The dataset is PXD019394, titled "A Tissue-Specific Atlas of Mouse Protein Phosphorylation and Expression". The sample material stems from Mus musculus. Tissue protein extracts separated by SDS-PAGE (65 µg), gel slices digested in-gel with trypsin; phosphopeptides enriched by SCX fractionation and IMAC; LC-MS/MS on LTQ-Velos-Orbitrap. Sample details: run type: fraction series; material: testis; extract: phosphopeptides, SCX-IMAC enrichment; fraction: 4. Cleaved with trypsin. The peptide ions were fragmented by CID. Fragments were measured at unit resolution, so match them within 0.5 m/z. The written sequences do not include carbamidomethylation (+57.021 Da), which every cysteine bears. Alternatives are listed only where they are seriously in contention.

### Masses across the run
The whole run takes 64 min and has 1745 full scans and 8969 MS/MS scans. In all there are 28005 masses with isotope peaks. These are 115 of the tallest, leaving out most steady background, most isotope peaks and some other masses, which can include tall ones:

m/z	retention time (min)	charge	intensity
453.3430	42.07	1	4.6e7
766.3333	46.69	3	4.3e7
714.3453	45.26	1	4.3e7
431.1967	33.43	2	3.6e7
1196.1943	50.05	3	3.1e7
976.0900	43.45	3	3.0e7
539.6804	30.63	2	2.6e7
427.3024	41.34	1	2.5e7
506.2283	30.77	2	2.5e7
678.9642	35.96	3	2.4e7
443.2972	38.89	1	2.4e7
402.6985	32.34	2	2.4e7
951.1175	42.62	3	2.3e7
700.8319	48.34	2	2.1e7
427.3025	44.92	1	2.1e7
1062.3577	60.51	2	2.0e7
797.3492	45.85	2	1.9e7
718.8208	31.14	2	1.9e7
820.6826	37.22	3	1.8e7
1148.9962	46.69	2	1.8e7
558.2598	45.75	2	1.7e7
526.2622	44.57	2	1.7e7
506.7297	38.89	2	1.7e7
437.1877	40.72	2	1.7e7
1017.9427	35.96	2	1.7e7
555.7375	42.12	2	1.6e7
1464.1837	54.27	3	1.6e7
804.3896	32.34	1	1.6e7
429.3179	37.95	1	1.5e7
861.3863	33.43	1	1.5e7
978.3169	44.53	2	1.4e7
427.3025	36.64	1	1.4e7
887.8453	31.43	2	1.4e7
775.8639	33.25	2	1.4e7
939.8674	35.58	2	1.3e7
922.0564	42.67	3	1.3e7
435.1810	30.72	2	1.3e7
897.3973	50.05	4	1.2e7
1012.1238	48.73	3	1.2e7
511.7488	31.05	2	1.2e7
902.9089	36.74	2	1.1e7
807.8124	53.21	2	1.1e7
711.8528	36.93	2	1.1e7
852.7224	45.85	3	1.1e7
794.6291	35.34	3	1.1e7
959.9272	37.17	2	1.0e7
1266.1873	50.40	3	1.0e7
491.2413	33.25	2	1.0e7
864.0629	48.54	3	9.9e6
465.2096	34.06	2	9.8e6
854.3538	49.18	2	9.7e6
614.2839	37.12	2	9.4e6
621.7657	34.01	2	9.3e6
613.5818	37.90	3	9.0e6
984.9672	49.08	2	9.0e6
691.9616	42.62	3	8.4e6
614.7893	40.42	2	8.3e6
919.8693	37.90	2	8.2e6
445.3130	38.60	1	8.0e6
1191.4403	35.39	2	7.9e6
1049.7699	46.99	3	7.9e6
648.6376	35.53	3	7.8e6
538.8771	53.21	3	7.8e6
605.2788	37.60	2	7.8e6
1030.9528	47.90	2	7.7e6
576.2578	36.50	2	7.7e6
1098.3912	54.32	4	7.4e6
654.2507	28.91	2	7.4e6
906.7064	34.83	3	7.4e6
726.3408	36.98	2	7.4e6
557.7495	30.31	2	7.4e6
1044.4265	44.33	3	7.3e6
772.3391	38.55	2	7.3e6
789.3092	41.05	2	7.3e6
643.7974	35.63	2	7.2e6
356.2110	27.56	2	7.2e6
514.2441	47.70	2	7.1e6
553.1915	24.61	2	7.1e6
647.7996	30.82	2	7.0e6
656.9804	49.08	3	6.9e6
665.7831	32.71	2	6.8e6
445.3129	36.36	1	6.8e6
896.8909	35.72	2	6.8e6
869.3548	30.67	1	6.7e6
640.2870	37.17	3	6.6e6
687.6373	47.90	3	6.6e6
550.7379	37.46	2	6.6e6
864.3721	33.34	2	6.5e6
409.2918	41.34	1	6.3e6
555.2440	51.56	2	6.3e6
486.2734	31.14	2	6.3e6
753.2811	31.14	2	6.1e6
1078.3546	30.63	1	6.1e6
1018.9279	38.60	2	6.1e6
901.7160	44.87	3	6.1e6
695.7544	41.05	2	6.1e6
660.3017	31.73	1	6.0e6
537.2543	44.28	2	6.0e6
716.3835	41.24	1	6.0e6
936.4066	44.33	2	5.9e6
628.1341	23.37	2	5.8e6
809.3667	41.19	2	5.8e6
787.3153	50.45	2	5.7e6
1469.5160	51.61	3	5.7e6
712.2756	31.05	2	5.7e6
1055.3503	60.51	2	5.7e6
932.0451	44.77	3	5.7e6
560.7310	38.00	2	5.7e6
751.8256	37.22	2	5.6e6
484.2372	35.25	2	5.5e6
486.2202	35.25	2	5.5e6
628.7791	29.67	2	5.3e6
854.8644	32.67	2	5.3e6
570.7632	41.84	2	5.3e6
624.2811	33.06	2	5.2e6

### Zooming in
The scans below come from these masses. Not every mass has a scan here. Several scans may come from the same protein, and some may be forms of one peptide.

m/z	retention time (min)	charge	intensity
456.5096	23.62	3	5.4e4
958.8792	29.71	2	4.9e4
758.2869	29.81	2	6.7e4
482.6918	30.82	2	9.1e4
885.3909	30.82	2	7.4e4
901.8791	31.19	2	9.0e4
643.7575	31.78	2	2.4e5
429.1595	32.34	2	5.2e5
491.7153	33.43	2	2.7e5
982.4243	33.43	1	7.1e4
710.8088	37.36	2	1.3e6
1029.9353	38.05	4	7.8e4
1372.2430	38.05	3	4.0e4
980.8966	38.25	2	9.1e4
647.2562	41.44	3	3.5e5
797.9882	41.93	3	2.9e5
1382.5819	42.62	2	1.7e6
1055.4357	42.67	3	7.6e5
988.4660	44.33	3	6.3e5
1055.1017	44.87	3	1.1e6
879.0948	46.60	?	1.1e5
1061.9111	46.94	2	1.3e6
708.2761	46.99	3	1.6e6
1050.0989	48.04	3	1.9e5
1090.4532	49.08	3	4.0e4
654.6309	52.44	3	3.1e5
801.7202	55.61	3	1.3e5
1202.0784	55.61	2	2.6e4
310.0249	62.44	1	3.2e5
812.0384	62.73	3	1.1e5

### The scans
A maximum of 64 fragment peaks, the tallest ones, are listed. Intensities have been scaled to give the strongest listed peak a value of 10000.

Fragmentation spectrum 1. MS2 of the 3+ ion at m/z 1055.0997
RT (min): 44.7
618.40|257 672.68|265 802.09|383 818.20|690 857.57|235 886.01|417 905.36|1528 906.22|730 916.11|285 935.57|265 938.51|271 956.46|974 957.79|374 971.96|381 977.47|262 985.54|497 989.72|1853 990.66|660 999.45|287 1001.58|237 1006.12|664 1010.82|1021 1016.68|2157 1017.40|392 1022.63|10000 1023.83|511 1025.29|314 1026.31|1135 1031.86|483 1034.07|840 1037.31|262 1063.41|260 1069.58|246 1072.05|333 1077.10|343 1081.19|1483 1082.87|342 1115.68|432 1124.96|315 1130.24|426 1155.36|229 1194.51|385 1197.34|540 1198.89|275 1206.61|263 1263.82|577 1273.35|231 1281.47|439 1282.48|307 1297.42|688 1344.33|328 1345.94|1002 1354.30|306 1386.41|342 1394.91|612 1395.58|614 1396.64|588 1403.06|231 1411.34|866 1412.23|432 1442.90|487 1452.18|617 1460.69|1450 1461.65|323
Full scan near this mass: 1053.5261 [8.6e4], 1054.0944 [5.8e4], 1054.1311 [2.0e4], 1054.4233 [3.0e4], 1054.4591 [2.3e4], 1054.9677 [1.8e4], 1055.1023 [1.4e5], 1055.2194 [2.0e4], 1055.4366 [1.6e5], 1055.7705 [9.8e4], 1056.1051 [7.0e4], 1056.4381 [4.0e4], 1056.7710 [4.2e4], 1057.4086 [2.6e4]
Possible sequences:
1. LEETEVRS[Phospho]VAS[Phospho]NQSEM[Oxidation]EYSSLQDMPK - 60%
2. LEETEVRS[Phospho]VASNQS[Phospho]EM[Oxidation]EYSSLQDMPK - 20%
3. LEET[Phospho]EVRSVASNQS[Phospho]EM[Oxidation]EYSSLQDMPK - 5%
Positional isomers that this scan does not fully resolve.
Protein: Cell cycle and apoptosis regulator protein 2 (Ccar2, Q8VDP4)
What each peak is (top candidate): 818.20 y7 | 905.36 y8 | 906.22 y8 M+1 | 999.45 b17-98^2 | 1022.63 parent-98^3 | 1025.29 b9-98 | 1081.19 b18-98^2 | 1194.51 b10 | 1197.34 y10 | 1281.47 y21^2 | 1345.94 y22^2 or b23-98^2 | 1394.91 b23^2 | 1411.34 b24-98^2

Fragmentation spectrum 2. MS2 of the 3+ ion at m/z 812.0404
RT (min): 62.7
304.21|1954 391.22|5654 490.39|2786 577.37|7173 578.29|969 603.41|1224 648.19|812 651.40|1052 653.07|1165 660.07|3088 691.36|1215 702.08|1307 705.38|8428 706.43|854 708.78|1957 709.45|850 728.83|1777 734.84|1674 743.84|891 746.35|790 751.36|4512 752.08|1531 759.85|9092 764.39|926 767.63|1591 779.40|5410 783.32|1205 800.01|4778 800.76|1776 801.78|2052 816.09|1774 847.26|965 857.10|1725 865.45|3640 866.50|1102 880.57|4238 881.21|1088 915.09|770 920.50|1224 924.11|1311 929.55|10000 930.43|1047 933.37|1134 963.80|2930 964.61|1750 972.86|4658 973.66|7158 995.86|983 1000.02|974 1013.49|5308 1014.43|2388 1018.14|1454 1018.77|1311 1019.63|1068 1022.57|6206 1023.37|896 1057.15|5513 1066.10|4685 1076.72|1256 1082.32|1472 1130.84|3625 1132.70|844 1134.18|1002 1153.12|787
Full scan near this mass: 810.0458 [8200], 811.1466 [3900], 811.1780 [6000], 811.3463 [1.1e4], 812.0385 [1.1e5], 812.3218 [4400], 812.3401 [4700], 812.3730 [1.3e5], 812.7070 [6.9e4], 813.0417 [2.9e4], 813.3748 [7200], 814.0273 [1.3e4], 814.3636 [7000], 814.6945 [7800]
Possible sequences:
1. S[Phospho]RES[Phospho]ANQPSSVLSLLQSVSER - 65%
2. S[Phospho]RESANQPSS[Phospho]VLSLLQSVSER - 10%
3. SRES[Phospho]ANQPSS[Phospho]VLSLLQSVSER - 5%
4. S[Phospho]RESANQPS[Phospho]SVLSLLQSVSER - 5%
Positional isomers that this scan does not fully resolve.
Protein: Beta-gamma crystallin domain containing 3 (Crybg3, A0A338P6N4)
What each peak is (top candidate): 304.21 y2 | 391.22 y3 | 490.39 y4 | 577.37 y5 | 578.29 y5 M+1 | 691.36 b5 | 705.38 y6 | 706.43 y6 M+1 | 708.78 b12^2 | 751.36 y14^2 | 759.85 b14-98^2 | 779.40 parent-98^3 | 800.01 b14-18^2 | 865.45 b15^2 | 880.57 b16-98^2 | 920.50 b16-18^2 | 924.11 b17-98^2 | 929.55 b16^2 | 933.37 b7 | 972.86 b17^2 | 1022.57 b18^2 | 1057.15 b19-18^2 | 1066.10 b19^2 | 1130.84 b20^2 | 1134.18 y20^2

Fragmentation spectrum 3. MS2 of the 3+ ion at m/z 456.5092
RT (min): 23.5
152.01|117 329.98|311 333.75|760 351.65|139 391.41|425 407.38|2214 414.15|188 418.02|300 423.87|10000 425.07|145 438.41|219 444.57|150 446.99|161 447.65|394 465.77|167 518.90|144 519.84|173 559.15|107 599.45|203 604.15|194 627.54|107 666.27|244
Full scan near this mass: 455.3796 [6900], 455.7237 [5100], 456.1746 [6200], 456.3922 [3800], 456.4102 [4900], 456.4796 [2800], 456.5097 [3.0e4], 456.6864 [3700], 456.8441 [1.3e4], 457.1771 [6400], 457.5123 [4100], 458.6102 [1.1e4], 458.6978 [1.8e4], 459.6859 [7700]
Possible sequences: no confident match

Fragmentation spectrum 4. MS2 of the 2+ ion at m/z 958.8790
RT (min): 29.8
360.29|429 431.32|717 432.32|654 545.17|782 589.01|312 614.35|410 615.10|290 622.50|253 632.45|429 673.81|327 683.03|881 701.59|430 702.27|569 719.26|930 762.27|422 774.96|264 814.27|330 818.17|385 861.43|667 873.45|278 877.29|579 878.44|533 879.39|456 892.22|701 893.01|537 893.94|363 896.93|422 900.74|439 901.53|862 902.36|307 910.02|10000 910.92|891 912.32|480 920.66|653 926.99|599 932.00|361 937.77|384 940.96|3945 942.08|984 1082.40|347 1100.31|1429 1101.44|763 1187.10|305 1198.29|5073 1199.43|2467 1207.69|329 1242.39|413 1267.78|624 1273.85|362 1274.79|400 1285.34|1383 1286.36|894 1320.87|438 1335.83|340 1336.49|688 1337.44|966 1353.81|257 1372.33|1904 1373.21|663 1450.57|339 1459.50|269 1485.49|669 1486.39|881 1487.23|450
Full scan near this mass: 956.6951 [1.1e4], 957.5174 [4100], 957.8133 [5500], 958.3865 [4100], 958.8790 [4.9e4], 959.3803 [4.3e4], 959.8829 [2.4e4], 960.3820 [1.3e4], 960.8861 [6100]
Possible sequences:
1. SSQELSSPGS[Phospho]DSEDAGGAR - 98%
Protein: C-Jun-amino-terminal kinase-interacting protein 2 (Mapk8ip2, Q9ERE9)
What each peak is: 360.29 y4 | 431.32 y5 | 545.17 b5 | 614.35 b6-18 | 615.10 b6-17 | 702.27 b7-17 | 719.26 b7 | 762.27 y8 | 873.45 b9 | 877.29 y9 | 910.02 parent-98^2 | 1100.31 y12-98 | 1198.29 y12 | 1199.43 y12 M+1 | 1242.39 b12 | 1285.34 y13 | 1286.36 y13 M+1 | 1372.33 y14 | 1373.21 y14 M+1 | 1459.50 b15-98 | 1485.49 y15 | 1486.39 b14 | 1487.23 b14 M+1

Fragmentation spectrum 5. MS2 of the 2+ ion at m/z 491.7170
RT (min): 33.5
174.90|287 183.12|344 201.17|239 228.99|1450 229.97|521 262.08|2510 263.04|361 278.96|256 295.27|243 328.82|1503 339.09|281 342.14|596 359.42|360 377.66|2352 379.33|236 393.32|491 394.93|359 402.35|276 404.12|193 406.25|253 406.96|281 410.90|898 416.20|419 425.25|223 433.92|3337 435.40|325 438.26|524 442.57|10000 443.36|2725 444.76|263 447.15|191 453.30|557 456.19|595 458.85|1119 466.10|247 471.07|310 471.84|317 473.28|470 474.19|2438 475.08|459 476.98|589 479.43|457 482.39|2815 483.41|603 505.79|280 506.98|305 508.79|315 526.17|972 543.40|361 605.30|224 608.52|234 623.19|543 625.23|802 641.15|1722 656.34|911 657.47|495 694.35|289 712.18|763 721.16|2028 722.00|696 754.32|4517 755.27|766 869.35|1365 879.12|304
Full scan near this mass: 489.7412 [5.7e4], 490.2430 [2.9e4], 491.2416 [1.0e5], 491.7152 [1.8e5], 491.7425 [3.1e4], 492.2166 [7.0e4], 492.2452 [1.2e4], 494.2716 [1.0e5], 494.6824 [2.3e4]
Possible sequences:
1. IDLS[Phospho]PDSR - 99%
Protein: Taf7l2 (Taf7l2, Q3V063)
What each peak is: 201.17 a2 | 228.99 b2 | 262.08 y2 | 328.82 y6-98^2 | 342.14 b3 | 377.66 y6^2 | 442.57 parent-98^2 | 456.19 y4-18 | 474.19 y4 | 475.08 y4 M+1 | 641.15 y5 | 656.34 y6-98 | 657.47 y6-98 M+1 | 721.16 b6 | 722.00 b6 M+1 | 754.32 y6 | 755.27 y6 M+1 | 869.35 y7

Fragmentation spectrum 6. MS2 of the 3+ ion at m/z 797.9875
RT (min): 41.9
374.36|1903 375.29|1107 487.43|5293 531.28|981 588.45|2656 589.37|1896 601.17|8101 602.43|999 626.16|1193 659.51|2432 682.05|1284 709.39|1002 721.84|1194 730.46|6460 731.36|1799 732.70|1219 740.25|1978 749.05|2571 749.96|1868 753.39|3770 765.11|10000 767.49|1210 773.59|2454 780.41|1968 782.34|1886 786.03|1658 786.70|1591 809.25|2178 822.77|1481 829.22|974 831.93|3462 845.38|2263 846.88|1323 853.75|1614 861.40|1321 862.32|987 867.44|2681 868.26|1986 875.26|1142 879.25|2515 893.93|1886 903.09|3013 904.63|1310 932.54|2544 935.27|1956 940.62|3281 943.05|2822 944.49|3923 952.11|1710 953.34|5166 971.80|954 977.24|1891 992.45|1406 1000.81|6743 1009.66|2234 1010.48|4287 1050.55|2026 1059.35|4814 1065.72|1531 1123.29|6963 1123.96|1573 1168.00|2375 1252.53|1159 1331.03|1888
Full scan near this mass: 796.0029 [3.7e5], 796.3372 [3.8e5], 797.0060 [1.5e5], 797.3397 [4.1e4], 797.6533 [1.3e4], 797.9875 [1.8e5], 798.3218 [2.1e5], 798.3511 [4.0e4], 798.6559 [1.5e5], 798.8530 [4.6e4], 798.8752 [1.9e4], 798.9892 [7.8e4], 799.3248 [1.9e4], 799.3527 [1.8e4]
Possible sequences:
1. TGS[Phospho]TS[Phospho]SKEDDYESDAATIVQK - 15%
2. TGS[Phospho]TSS[Phospho]KEDDYESDAATIVQK - 10%
3. TGSTS[Phospho]S[Phospho]KEDDYESDAATIVQK - 10%
4. T[Phospho]GS[Phospho]TSSKEDDYESDAATIVQK - 10%
Positional isomers that this scan does not fully resolve.
Protein: E3 ubiquitin-protein ligase UBR4 (Ubr4, A2AN08), if the peptide is right
What each peak is (top candidate): 374.36 y3 | 487.43 y4 | 531.28 y10^2 | 588.45 y5 | 659.51 y6 | 682.05 b12-98^2 | 721.84 b12-18^2 | 730.46 y7 | 731.36 y7 M+1 | 809.25 b7 | 831.93 b14^2 | 845.38 y8 | 853.75 b16-98^2 | 867.44 b15^2 | 893.93 b16-18^2 | 903.09 b16^2 | 904.63 b17-98^2 | 932.54 y9 | 944.49 b17-18^2 | 953.34 b17^2 | 1050.55 b19-18^2 | 1059.35 b19^2 | 1123.29 b20^2

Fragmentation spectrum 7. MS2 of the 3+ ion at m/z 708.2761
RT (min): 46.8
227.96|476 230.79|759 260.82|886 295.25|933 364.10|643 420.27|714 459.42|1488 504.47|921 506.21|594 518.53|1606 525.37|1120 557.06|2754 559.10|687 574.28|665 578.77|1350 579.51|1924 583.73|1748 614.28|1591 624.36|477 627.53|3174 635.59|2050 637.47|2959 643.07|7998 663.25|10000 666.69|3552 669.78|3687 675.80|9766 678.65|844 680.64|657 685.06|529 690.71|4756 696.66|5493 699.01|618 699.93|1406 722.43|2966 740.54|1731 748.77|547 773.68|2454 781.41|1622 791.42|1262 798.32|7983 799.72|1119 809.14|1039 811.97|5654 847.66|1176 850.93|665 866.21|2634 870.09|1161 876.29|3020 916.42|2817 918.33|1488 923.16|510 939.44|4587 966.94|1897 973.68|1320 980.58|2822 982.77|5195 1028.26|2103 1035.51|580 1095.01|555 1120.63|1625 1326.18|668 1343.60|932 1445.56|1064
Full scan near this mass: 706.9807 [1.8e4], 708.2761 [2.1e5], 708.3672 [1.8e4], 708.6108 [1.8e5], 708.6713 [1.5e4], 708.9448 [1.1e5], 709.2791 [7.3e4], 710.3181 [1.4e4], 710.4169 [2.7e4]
Possible sequences:
1. ASESS[Phospho]S[Phospho]EEKDDYEIFVK - 50%
2. ASES[Phospho]SS[Phospho]EEKDDYEIFVK - 40%
3. ASES[Phospho]S[Phospho]SEEKDDYEIFVK - 10%
Positional isomers that this scan does not fully resolve.
Protein: Protein SON (Son, Q9QX47)
What each peak is (top candidate): 227.96 y2-18 | 506.21 y4 | 557.06 b10-98^2 | 578.77 y9^2 | 583.73 y13^3 | 614.28 b11-98^2 | 643.07 y10^2 | 663.25 b11^2 | 675.80 parent-98^3 | 791.42 y12^2 | 798.32 y6 | 809.14 b13^2 | 918.33 y14^2 | 939.44 b15^2 | 966.94 b8 | 973.68 y15-18^2 | 982.77 y15^2 | 1028.26 y8 | 1095.01 b9

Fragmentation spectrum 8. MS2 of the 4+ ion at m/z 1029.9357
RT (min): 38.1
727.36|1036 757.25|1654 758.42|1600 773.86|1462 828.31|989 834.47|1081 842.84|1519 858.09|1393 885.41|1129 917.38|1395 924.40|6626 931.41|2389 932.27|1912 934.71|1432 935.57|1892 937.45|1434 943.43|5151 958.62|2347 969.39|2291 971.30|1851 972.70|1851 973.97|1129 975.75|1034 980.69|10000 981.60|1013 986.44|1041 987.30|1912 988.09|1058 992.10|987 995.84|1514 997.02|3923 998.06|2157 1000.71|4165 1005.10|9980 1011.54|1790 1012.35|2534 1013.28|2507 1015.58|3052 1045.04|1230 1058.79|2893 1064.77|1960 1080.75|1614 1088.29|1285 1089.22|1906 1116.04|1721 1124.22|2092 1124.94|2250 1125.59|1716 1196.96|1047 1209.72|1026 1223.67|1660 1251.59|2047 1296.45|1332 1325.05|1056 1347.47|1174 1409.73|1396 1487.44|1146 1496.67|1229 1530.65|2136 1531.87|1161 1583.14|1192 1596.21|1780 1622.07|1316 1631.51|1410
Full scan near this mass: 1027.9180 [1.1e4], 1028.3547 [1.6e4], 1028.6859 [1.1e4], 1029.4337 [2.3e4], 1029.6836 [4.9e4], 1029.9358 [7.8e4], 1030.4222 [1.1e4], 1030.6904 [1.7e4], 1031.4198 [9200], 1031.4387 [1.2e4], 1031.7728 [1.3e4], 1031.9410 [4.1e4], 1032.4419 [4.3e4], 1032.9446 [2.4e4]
Possible sequences:
1. AETVSQSQKS[Phospho]PVSNYSECDAPGNSNSSVSIS[Phospho]PPAESEK picked at isotope +2 - 30%
2. AETVS[Phospho]QSQKSPVSNYSECDAPGNSNSSVSIS[Phospho]PPAESEK picked at isotope +2 - 15%
3. AETVSQS[Phospho]QKSPVSNYSECDAPGNSNSSVSIS[Phospho]PPAESEK picked at isotope +2 - 10%
4. AET[Phospho]VSQSQKSPVSNYSECDAPGNSNSSVSIS[Phospho]PPAESEK picked at isotope +2 - 5%
Positional isomers that this scan does not fully resolve.
Protein: MKIAA3013 protein (Scaf11, Q6ZPE9), if the peptide is right
What each peak is (top candidate): 757.25 y7 | 924.40 y8 | 969.39 y19^2 | 1005.10 parent-98^4 | 1124.94 b20^2 or b21-98^2 | 1125.59 y11-98 or b11-98 | 1223.67 y11 or b11 | 1296.45 y24^2 | 1409.73 b13 | 1596.21 b30^2

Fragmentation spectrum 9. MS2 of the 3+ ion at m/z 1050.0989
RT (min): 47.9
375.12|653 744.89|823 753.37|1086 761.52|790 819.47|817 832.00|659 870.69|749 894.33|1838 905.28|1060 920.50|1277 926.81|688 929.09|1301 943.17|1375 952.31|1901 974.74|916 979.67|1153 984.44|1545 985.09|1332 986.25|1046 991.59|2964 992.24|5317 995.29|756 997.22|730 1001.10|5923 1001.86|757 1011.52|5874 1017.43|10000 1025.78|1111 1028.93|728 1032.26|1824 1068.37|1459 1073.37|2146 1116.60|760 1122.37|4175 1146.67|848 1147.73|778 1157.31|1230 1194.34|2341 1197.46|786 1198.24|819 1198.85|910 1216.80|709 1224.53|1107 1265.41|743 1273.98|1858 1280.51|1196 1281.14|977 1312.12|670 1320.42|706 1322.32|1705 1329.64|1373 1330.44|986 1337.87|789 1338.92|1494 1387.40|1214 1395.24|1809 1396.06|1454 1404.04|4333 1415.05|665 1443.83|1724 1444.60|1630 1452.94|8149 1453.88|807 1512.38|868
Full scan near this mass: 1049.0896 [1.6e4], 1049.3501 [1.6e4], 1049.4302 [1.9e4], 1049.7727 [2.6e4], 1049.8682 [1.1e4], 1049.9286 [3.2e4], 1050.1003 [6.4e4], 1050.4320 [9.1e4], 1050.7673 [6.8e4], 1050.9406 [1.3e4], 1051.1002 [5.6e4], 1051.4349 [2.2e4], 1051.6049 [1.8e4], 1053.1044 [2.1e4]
Possible sequences:
1. LEETEVRSVAS[Phospho]NQS[Phospho]EMEYSSLQDMPK picked at isotope +1 - 30%
2. LEETEVRS[Phospho]VAS[Phospho]NQSEMEYSSLQDMPK picked at isotope +1 - 30%
3. LEETEVRS[Phospho]VASNQS[Phospho]EMEYSSLQDMPK picked at isotope +1 - 15%
Positional isomers that this scan does not fully resolve.
Protein: Cell cycle and apoptosis regulator protein 2 (Ccar2, Q8VDP4), if the peptide is right
What each peak is (top candidate): 375.12 y3 | 753.37 b13-18^2 | 905.28 y8 | 926.81 b16-98^2 | 991.59 b17-98^2 | 1068.37 y9 | 1073.37 b18-98^2 | 1116.60 b19-98^2 | 1122.37 b18^2 | 1197.46 y10 | 1216.80 b21-98^2 | 1265.41 b21^2 | 1273.98 y21^2 | 1280.51 b22-98^2 | 1320.42 b22-18^2 | 1329.64 b22^2 | 1387.40 b23^2 | 1404.04 y24-98^2 or b24-98^2 | 1452.94 y24^2 or b24^2

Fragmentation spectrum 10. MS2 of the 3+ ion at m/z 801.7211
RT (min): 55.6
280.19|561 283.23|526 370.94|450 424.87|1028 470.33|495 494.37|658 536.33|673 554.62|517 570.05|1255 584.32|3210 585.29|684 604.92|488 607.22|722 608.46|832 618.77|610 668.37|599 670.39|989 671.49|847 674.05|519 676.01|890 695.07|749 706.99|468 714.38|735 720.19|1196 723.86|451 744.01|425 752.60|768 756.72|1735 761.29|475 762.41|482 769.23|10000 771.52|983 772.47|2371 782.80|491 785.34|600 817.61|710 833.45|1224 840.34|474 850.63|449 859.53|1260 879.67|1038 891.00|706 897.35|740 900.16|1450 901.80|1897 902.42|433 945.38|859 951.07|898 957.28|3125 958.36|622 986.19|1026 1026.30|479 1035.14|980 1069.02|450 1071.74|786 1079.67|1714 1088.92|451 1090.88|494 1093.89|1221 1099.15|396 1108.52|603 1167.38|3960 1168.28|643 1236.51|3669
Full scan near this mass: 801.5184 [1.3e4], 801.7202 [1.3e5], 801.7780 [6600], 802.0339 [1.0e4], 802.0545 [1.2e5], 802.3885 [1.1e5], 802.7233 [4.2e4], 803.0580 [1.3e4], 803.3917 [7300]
Possible sequences:
1. KVS[Phospho]LVLEQMQPLGMVS[Phospho]PASTK - 98%
Protein: Cingulin (Cgn, P59242)
What each peak is: 554.62 b9^2 | 570.05 b10-98^2 | 584.32 y11^2 | 607.22 b5 | 670.39 y6 | 720.19 b6 | 723.86 b12^2 | 833.45 y15-18^2 | 900.16 y8 | 901.80 b16-98^2 | 951.07 b16^2 | 957.28 y9 | 958.36 y9 M+1 | 986.19 b18-98^2 | 1035.14 b18^2 | 1108.52 b9 | 1167.38 y11 | 1168.28 y11 M+1 | 1236.51 b10

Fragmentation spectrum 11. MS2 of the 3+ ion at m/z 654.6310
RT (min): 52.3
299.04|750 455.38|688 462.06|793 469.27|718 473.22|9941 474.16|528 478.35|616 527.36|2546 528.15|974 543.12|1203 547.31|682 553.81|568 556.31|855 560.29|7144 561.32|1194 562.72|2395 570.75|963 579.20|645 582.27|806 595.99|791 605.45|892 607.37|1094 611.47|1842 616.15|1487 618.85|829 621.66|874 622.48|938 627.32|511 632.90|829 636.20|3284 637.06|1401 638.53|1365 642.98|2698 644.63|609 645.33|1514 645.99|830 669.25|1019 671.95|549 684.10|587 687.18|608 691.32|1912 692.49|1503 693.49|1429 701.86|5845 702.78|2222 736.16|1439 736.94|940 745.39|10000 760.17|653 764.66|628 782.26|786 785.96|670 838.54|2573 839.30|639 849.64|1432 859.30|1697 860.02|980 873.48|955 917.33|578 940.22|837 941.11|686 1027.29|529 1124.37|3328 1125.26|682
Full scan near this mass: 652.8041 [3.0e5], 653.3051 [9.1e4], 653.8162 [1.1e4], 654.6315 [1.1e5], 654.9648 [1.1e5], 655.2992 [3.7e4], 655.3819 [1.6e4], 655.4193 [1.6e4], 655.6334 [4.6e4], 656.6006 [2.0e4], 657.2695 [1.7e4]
Possible sequences:
1. S[Phospho]QSQASLTGLAFMSPSNR - 50%
2. SQS[Phospho]QASLTGLAFMSPSNR - 45%
Positional isomers that this scan does not fully resolve.
Protein: Cingulin (Cgn, P59242)
What each peak is (top candidate): 473.22 y4 | 474.16 y4 M+1 | 478.35 b10-98^2 | 527.36 b10^2 | 553.81 b11-18^2 | 560.29 y5 | 561.32 y5 M+1 | 562.72 b11^2 | 627.32 b12-18^2 | 636.20 b12^2 | 669.25 b6 | 691.32 y6 | 701.86 b13^2 | 745.39 b14^2 | 782.26 b7 | 838.54 y7 | 1124.37 b11 | 1125.26 b11 M+1

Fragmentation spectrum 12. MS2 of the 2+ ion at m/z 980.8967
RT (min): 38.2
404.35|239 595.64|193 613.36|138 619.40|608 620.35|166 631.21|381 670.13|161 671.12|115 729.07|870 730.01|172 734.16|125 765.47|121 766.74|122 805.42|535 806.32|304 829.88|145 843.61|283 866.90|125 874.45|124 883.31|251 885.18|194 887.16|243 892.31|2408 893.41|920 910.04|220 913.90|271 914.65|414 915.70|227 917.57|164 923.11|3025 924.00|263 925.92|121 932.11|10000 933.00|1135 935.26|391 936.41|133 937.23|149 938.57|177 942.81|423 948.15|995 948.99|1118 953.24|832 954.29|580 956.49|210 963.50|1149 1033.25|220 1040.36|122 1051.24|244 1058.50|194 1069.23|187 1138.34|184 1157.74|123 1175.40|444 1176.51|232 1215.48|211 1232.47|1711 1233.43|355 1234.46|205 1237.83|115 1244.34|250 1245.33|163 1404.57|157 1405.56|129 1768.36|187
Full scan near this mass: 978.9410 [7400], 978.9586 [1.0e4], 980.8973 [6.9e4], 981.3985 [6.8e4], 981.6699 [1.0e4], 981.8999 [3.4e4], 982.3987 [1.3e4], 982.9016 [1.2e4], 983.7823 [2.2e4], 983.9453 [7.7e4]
Possible sequences:
1. MGSGGS[Phospho]GDGPSVSWSQQTR - 70%
2. MGS[Phospho]GGSGDGPSVSWSQQTR - 30%
Positional isomers that this scan does not fully resolve.
Protein: Centrosomal protein CCDC61 (Ccdc61, Q3UJV1)
What each peak is (top candidate): 404.35 y3 | 619.40 y5 | 620.35 y5 M+1 | 631.21 b8-98 | 729.07 b8 | 730.01 b8 M+1 | 805.42 y6 | 806.32 y6 M+1 | 883.31 b10 | 892.31 y7 | 893.41 y7 M+1 | 932.11 parent-98^2 | 953.24 b11-17 | 954.29 b11-17 M+1 | 1051.24 b12-18 | 1175.40 y10 | 1176.51 y10 M+1 | 1215.48 y11-17 | 1232.47 y11 | 1233.43 y11 M+1 | 1244.34 b14-98 | 1245.33 b14-98 M+1

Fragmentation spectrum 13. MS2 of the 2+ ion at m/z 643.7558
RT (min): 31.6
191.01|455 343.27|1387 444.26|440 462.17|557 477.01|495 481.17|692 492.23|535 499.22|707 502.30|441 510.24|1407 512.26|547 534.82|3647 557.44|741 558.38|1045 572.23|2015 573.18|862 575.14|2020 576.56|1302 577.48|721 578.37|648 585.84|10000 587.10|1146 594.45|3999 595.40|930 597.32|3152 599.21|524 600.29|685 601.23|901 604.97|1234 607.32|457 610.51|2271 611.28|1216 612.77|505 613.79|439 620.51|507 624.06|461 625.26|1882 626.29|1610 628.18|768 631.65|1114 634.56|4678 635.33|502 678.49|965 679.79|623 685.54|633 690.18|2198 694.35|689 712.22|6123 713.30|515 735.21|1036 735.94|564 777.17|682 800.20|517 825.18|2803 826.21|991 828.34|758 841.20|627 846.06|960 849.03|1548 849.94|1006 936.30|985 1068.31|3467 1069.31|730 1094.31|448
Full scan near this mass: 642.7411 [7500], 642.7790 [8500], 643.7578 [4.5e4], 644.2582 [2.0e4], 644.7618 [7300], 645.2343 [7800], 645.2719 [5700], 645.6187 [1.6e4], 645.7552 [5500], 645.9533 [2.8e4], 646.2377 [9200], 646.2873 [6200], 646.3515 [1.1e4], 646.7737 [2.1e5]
Possible sequences:
1. SMDQLDSS[Phospho]PAR - 98%
Protein: Kinetochore-associated protein DSN1 homolog (Dsn1, Q9CYC5)
What each peak is: 191.01 a2 | 343.27 y3 | 444.26 b4-18 | 462.17 b4 | 492.23 y4-18 | 499.22 y5-98 | 510.24 y4 | 534.82 y9^2 | 575.14 b5 | 594.45 parent-98^2 | 597.32 y5 | 600.29 y10^2 | 634.56 parent-18^2 | 690.18 b6 | 712.22 y6 | 713.30 y6 M+1 | 777.17 b7 | 825.18 y7 | 826.21 y7 M+1 | 936.30 y8-17 | 1068.31 y9 | 1069.31 y9 M+1 | 1094.31 b10-18

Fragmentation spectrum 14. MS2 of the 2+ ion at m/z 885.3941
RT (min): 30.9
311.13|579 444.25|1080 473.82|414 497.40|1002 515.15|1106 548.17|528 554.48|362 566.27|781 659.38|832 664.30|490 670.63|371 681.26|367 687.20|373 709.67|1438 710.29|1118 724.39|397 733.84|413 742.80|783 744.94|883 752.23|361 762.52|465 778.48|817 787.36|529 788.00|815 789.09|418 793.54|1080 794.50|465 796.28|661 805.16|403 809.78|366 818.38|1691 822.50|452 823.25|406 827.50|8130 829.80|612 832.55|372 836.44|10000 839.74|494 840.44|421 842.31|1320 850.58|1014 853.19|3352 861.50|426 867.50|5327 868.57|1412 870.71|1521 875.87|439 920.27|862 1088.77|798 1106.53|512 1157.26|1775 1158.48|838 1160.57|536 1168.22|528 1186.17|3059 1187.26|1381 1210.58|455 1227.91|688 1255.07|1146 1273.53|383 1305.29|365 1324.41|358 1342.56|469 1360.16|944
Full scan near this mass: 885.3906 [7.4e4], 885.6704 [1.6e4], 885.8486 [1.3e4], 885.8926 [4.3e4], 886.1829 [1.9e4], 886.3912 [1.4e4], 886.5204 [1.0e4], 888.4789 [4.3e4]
Possible sequences:
1. VPAAASSPSCSGSS[Phospho]PSLK - 35%
2. VPAAASS[Phospho]PSCSGSSPSLK - 30%
3. VPAAASSPSCSGS[Phospho]SPSLK - 10%
4. VPAAASSPSCS[Phospho]GSSPSLK - 5%
Positional isomers that this scan does not fully resolve.
Protein: Glutamine and serine-rich protein 1 (Qser1, A0A338P6K9)
What each peak is (top candidate): 311.13 a4 | 444.25 y4 | 497.40 b6 | 566.27 b7-18 | 778.48 y16-18^2 | 836.44 parent-98^2 | 842.31 y8 | 1186.17 y11 | 1187.26 y11 M+1 | 1273.53 y12 | 1342.56 y13-18

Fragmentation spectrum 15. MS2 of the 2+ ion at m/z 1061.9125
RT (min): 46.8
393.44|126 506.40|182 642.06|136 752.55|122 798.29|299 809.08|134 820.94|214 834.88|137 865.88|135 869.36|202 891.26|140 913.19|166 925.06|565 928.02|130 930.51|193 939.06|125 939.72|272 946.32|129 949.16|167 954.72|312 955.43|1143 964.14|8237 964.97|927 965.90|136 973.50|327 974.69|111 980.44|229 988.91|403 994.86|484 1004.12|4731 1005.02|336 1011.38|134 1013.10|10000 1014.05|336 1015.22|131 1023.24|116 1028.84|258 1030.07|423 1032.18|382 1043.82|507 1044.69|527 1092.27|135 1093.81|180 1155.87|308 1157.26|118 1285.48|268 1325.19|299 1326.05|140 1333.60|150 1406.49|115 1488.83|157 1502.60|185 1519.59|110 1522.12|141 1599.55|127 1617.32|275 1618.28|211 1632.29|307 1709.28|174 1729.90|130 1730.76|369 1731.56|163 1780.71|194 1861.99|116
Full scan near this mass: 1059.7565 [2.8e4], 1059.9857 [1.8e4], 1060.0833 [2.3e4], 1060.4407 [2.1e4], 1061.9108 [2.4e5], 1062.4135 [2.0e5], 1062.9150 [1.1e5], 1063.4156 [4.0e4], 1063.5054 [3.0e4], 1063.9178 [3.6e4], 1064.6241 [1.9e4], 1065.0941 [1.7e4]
Possible sequences:
1. AS[Phospho]ESS[Phospho]SEEKDDYEIFVK - 35%
2. AS[Phospho]ESSS[Phospho]EEKDDYEIFVK - 30%
3. ASES[Phospho]S[Phospho]SEEKDDYEIFVK - 15%
4. ASES[Phospho]SS[Phospho]EEKDDYEIFVK - 10%
Positional isomers that this scan does not fully resolve.
Protein: Protein SON (Son, Q9QX47)
What each peak is (top candidate): 798.29 y6 | 988.91 b16^2 | 1013.10 parent-98^2 | 1285.48 y10 | 1325.19 b11 | 1326.05 b11 M+1 | 1617.32 b13 | 1618.28 b13 M+1

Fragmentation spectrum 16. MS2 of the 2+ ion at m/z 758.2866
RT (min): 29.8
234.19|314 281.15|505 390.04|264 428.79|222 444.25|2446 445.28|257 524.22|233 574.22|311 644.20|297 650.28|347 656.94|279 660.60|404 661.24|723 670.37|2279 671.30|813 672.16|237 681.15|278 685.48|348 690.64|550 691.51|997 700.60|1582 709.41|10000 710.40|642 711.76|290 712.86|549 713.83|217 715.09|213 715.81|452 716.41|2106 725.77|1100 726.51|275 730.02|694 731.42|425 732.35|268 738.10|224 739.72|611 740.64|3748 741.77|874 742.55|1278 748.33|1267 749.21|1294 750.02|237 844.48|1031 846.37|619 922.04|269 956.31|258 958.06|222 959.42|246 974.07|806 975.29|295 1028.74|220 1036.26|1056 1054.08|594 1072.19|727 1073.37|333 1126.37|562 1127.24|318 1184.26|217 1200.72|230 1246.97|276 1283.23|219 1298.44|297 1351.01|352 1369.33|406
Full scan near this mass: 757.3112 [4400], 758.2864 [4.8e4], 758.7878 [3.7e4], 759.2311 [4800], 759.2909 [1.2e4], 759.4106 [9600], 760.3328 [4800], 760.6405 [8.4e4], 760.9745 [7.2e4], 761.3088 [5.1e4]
Possible sequences:
1. GCGDS[Phospho]DSSPEPLSK - 98%
Protein: Synaptonemal complex protein 3 (Sycp3, P70281)
What each peak is: 234.19 y2 | 390.04 b4 | 444.25 y4 | 445.28 y4 M+1 | 574.22 b6-98 | 644.20 a6 | 661.24 b7-98 | 670.37 y6 | 671.30 y6 M+1 | 709.41 parent-98^2 | 748.33 b8-98 | 749.21 parent-18^2 | 844.48 y8 | 846.37 b8 | 959.42 y9 | 974.07 b10-98 | 1072.19 b10 | 1073.37 b10 M+1 | 1126.37 y10 | 1127.24 y10 M+1 | 1184.26 b12-98 | 1200.72 y12-98 | 1298.44 y12 | 1369.33 b13

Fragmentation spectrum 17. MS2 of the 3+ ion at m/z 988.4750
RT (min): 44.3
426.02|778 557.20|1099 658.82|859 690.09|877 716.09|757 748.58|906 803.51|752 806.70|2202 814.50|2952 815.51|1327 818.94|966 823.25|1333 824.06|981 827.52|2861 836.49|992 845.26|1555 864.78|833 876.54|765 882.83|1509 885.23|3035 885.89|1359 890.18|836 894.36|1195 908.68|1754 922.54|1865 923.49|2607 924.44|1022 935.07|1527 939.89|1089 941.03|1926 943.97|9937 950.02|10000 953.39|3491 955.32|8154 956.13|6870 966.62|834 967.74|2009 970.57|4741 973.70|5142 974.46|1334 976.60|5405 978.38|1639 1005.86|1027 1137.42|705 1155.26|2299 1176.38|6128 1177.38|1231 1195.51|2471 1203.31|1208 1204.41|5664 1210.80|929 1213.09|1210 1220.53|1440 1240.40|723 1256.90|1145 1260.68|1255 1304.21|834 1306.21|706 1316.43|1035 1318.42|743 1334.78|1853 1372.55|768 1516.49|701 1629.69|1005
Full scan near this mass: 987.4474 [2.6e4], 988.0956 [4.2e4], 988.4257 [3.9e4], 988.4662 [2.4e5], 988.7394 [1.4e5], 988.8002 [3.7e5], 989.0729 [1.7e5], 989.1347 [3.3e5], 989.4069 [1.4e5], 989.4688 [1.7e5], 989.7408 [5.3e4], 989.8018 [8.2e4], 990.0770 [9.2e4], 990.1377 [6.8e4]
Possible sequences:
1. LSVGSVS[Phospho]SRPST[Phospho]PTLGTPTPQTMSVSTK - 30%
2. LSVGSVSS[Phospho]RPST[Phospho]PTLGTPTPQTMSVSTK - 20%
3. LSVGS[Phospho]VSSRPST[Phospho]PTLGTPTPQTMSVSTK - 10%
4. LSVGSVS[Phospho]SRPS[Phospho]TPTLGTPTPQTMSVSTK - 5%
Positional isomers that this scan does not fully resolve.
Protein: Transcription initiation factor TFIID subunit 9 (Taf9, Q8VI33), if the peptide is right
What each peak is (top candidate): 426.02 b5-18 | 814.50 y16-18^2 | 823.25 y16^2 | 845.26 b17-98^2 | 894.36 b17^2 or b18-98^2 | 908.68 y18-98^2 | 953.39 b9 | 978.38 y9 | 1005.86 y19^2 | 1137.42 b11 | 1176.38 y11 | 1177.38 y11 M+1 | 1213.09 b23-18^2 | 1220.53 b12-98 | 1260.68 y23^2 | 1304.21 y24^2 | 1306.21 b25-18^2 | 1318.42 b12 | 1334.78 y13 | 1516.49 b14 | 1629.69 b15

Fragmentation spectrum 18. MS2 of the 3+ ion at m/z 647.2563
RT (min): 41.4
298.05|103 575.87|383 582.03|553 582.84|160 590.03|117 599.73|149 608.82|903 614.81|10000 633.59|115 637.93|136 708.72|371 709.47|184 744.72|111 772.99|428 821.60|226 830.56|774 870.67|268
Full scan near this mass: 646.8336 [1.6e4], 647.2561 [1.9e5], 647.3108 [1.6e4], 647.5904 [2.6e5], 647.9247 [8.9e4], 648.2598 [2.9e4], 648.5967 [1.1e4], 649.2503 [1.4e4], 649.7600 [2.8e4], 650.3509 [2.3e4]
Possible sequences:
1. S[Phospho]LDGAS[Phospho]VSENHEIYMK - 65%
2. S[Phospho]LDGASVS[Phospho]ENHEIYMK - 15%
3. S[Phospho]LDGASVSENHEIY[Phospho]MK - 10%
Positional isomers that this scan does not fully resolve.
Protein: Band 4.1-like protein 3 (Epb41l3, Q9WV92)
What each peak is (top candidate): 298.05 b3-98 | 575.87 y9^2 | 614.81 parent-98^3 | 708.72 y11^2 | 772.99 y13^2 | 821.60 y14-18^2 | 830.56 y14^2

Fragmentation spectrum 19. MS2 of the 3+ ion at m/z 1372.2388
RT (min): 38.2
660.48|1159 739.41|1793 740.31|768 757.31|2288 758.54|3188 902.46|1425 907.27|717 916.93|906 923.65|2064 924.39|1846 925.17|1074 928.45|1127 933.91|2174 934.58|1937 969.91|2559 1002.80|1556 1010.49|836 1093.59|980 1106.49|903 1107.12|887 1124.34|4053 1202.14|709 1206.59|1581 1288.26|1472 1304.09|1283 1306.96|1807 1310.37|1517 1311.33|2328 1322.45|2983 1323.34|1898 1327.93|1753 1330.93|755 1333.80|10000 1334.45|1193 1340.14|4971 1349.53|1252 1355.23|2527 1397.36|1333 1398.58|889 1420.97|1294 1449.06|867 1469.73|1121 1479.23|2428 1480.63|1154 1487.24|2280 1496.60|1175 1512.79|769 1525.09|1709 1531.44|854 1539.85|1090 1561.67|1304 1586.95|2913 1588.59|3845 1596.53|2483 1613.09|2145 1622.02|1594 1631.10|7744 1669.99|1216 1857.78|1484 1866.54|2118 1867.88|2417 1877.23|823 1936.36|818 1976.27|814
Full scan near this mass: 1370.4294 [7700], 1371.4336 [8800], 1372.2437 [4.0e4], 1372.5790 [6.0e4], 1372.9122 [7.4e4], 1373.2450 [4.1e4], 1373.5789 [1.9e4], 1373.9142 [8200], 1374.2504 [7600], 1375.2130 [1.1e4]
Possible sequences:
1. AETVSQSQKS[Phospho]PVSNYSECDAPGNSNSSVSIS[Phospho]PPAESEK - 35%
2. AETVS[Phospho]QSQKSPVSNYSECDAPGNSNSSVSIS[Phospho]PPAESEK - 20%
3. AETVSQS[Phospho]QKSPVSNYSECDAPGNSNSSVSIS[Phospho]PPAESEK - 15%
4. AETVSQSQKSPVSNY[Phospho]SECDAPGNSNSSVSIS[Phospho]PPAESEK - 5%
Positional isomers that this scan does not fully resolve.
Protein: MKIAA3013 protein (Scaf11, Q6ZPE9), if the peptide is right
What each peak is (top candidate): 757.31 y7 | 907.27 y8-17 | 924.39 y8 | 933.91 y18^2 | 969.91 y19^2 | 1107.12 y21^2 | 1124.34 y10 | 1202.14 b22^2 | 1310.37 y12 | 1322.45 b12 | 1323.34 b12 M+1 | 1539.85 b29^2 | 1588.59 b15-98 | 1596.53 b30^2 | 1631.10 b31-98^2 | 1857.78 y34^2 | 1866.54 y18 | 1867.88 b35-18^2 | 1877.23 b35^2

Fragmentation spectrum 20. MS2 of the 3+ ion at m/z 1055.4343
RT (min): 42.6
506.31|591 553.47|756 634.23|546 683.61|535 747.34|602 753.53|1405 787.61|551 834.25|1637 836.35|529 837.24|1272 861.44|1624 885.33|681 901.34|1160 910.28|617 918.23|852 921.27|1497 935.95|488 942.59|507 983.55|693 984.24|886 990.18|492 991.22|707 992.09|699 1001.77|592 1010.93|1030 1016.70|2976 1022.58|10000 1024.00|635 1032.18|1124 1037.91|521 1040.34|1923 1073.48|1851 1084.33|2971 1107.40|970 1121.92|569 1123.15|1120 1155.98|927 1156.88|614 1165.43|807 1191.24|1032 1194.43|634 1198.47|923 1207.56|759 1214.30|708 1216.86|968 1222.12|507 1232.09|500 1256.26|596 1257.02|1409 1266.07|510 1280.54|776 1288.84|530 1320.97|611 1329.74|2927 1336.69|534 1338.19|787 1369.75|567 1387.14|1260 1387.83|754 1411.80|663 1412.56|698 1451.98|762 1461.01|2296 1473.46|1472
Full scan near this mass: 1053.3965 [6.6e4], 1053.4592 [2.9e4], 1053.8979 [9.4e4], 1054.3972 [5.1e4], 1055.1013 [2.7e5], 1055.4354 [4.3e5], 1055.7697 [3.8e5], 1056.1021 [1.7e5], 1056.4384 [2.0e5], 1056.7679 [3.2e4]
Possible sequences:
1. LEETEVRS[Phospho]VAS[Phospho]NQSEMEYSSLQDM[Oxidation]PK picked at isotope +1 - 30%
2. LEET[Phospho]EVRSVAS[Phospho]NQSEMEYSSLQDM[Oxidation]PK picked at isotope +1 - 25%
3. LEETEVRS[Phospho]VASNQS[Phospho]EMEYSSLQDM[Oxidation]PK picked at isotope +1 - 20%
4. LEET[Phospho]EVRSVASNQS[Phospho]EMEYSSLQDM[Oxidation]PK picked at isotope +1 - 15%
Positional isomers that this scan does not fully resolve.
Protein: Cell cycle and apoptosis regulator protein 2 (Ccar2, Q8VDP4)
What each peak is (top candidate): 634.23 y5 | 747.34 y6 | 753.53 b13-98^2 | 834.25 y7 | 837.24 b14-17^2 or b14-18^2 | 861.44 b15-98^2 | 901.34 b15-18^2 | 910.28 b15^2 | 921.27 y8 | 991.22 b17-98^2 | 1022.58 parent-98^3 | 1040.34 b17^2 | 1084.33 y9 | 1121.92 b18^2 | 1165.43 b19^2 | 1194.43 b10 | 1216.86 b21-98^2 | 1232.09 y20^2 | 1280.54 b22-98^2 | 1329.74 b22^2 | 1338.19 b23-98^2 | 1387.14 b23^2 | 1461.01 y24^2 or b24^2 | 1473.46 y12

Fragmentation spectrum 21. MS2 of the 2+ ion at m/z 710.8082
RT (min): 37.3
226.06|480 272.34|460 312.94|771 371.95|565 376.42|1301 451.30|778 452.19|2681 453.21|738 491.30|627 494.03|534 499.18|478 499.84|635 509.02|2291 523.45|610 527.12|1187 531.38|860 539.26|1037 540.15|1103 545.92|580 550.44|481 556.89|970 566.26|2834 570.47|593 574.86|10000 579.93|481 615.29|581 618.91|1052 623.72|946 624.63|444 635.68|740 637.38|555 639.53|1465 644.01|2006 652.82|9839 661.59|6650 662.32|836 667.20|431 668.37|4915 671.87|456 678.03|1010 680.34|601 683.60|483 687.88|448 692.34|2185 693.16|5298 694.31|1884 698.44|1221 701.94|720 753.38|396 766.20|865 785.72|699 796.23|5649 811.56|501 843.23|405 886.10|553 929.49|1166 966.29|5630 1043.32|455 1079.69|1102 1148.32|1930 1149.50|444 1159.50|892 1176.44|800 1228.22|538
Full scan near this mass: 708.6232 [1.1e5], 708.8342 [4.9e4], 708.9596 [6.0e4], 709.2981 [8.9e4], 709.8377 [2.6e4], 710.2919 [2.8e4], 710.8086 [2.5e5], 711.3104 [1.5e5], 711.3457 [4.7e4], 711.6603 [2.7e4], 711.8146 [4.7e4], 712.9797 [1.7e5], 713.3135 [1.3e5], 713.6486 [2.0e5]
Possible sequences:
1. SSS[Phospho]LGLQEYNSR - 80%
2. S[Phospho]SSLGLQEYNSR - 10%
3. SS[Phospho]SLGLQEYNSR - 5%
Positional isomers that this scan does not fully resolve.
Protein: Rab11 family-interacting protein 3 (Rab11fip3, Q8CHD8)
What each peak is (top candidate): 376.42 y3 | 527.12 b6-98 | 539.26 y4 | 574.86 y10-98^2 | 623.72 y10^2 | 661.59 parent-98^2 | 668.37 y5 | 701.94 parent-18^2 | 753.38 b7 | 796.23 y6 | 966.29 y8 | 1079.69 y9 | 1159.50 b10

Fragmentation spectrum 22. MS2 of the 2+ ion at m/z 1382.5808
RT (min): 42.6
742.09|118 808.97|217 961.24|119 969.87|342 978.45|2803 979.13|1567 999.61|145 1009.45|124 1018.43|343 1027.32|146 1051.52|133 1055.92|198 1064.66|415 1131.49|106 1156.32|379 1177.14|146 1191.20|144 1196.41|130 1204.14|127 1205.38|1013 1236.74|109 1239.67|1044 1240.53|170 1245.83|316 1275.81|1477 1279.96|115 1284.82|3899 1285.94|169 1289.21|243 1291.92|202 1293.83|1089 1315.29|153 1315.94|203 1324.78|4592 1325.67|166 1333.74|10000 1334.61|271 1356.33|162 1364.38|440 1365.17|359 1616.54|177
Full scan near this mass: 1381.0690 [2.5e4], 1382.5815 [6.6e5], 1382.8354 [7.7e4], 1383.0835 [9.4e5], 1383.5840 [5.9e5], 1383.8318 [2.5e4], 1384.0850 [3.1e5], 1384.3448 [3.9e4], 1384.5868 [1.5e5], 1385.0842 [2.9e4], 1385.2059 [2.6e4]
Possible sequences:
1. MGS[Phospho]GGS[Phospho]GDGPSVSWSQQTRPAAAVTGR - 65%
2. MGS[Phospho]GGSGDGPS[Phospho]VSWSQQTRPAAAVTGR - 10%
3. MGSGGS[Phospho]GDGPS[Phospho]VSWSQQTRPAAAVTGR - 5%
Positional isomers that this scan does not fully resolve.
Protein: Centrosomal protein CCDC61 (Ccdc61, Q3UJV1), if the peptide is right
What each peak is (top candidate): 978.45 y19^2 | 1064.66 y21^2 | 1156.32 y24-98^2 | 1205.38 y24^2 | 1239.67 y25-98^2 | 1333.74 parent-98^2

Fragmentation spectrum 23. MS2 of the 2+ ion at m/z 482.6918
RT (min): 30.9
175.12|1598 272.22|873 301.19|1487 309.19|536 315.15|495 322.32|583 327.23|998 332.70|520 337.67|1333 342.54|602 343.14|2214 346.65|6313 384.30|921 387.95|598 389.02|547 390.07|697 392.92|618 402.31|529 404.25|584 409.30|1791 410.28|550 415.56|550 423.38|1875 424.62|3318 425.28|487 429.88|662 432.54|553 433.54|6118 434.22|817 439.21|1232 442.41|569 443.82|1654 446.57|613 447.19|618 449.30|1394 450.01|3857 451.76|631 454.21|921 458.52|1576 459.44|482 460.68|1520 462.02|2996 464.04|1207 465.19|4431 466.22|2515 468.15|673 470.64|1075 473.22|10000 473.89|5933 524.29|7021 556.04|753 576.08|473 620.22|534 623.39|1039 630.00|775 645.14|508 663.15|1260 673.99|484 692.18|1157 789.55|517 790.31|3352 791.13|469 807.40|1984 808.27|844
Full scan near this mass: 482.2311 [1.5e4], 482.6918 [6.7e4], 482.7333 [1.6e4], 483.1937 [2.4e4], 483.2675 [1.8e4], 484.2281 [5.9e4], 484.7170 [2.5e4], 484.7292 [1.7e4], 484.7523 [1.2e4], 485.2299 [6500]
Possible sequences:
1. SSS[Phospho]VDSFR - 85%
2. SS[Phospho]SVDSFR - 10%
Positional isomers that this scan does not fully resolve.
Protein: Centrosomal protein CCDC61 (Ccdc61, Q3UJV1)
What each peak is (top candidate): 175.12 b2 or y1 | 322.32 y2 | 343.14 b4-98 | 346.65 y6-98^2 or b7-98^2 | 409.30 y3 | 410.28 y3 M+1 | 433.54 parent-98^2 | 439.21 y7^2 | 473.22 parent-18^2 | 524.29 y4 | 623.39 y5 | 790.31 y6 | 791.13 y6 M+1

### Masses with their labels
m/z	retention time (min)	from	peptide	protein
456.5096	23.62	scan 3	not assigned	-
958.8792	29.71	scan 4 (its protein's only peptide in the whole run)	SSQELSSPGS[Phospho]DSEDAGGAR	Mapk8ip2 (rests on one peptide)
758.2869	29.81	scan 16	GCGDS[Phospho]DSSPEPLSK	Sycp3
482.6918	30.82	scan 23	SSS[Phospho]VDSFR (site uncertain)	Ccdc61
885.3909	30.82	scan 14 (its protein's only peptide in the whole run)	VPAAASSPSCSGSS[Phospho]PSLK (site uncertain)	Qser1 (rests on one peptide)
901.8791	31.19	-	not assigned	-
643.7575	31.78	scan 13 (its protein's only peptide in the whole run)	SMDQLDSS[Phospho]PAR	Dsn1 (rests on one peptide)
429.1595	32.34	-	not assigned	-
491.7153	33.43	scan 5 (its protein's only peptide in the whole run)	IDLS[Phospho]PDSR	Taf7l2 (rests on one peptide)
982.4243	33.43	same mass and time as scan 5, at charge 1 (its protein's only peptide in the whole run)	IDLS[Phospho]PDSR	Taf7l2 (rests on one peptide)
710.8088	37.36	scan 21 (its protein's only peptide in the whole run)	SSS[Phospho]LGLQEYNSR (site uncertain)	Rab11fip3 (rests on one peptide)
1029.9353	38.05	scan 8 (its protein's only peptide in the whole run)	AETVSQSQKS[Phospho]PVSNYSECDAPGNSNSSVSIS[Phospho]PPAESEK picked at isotope +2 (only a guess)	Scaf11, if the peptide is right (rests on one peptide)
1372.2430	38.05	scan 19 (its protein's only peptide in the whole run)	AETVSQSQKS[Phospho]PVSNYSECDAPGNSNSSVSIS[Phospho]PPAESEK (only a guess)	Scaf11, if the peptide is right (rests on one peptide)
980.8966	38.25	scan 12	MGSGGS[Phospho]GDGPSVSWSQQTR (site uncertain)	Ccdc61
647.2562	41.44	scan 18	S[Phospho]LDGAS[Phospho]VSENHEIYMK (site uncertain)	Epb41l3
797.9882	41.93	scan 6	TGS[Phospho]TS[Phospho]SKEDDYESDAATIVQK (only a guess)	Ubr4, if the peptide is right
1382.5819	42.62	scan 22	MGS[Phospho]GGS[Phospho]GDGPSVSWSQQTRPAAAVTGR (uncertain)	Ccdc61, if the peptide is right
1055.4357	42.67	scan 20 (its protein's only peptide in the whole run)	LEETEVRS[Phospho]VAS[Phospho]NQSEMEYSSLQDM[Oxidation]PK picked at isotope +1 (site uncertain)	Ccar2 (rests on one peptide)
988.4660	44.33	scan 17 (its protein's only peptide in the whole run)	LSVGSVS[Phospho]SRPST[Phospho]PTLGTPTPQTMSVSTK (only a guess)	Taf9, if the peptide is right (rests on one peptide)
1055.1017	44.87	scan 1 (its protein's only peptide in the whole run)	LEETEVRS[Phospho]VAS[Phospho]NQSEM[Oxidation]EYSSLQDMPK (site uncertain)	Ccar2 (rests on one peptide)
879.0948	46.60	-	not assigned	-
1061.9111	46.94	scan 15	AS[Phospho]ESS[Phospho]SEEKDDYEIFVK (site uncertain)	Son
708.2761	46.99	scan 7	ASESS[Phospho]S[Phospho]EEKDDYEIFVK (site uncertain)	Son
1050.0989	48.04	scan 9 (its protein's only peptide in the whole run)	LEETEVRSVAS[Phospho]NQS[Phospho]EMEYSSLQDMPK picked at isotope +1 (only a guess)	Ccar2, if the peptide is right (rests on one peptide)
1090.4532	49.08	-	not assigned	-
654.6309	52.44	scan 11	S[Phospho]QSQASLTGLAFMSPSNR (site uncertain)	Cgn
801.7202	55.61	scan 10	KVS[Phospho]LVLEQMQPLGMVS[Phospho]PASTK	Cgn
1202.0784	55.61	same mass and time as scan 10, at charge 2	KVS[Phospho]LVLEQMQPLGMVS[Phospho]PASTK	Cgn
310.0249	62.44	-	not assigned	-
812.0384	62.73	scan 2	S[Phospho]RES[Phospho]ANQPSSVLSLLQSVSER (site uncertain)	Crybg3

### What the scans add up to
- Scans 10 and 11: 2 peptides of Cingulin (Cgn, P59242). These scans cover residues 129-146 and 324-344 of its 1191 residues.
- Scans 12 and 23: 2 peptides of Centrosomal protein CCDC61 (Ccdc61, Q3UJV1). These scans cover residues 369-387 and 406-413 of its 511 residues. Scan 22 may belong here too.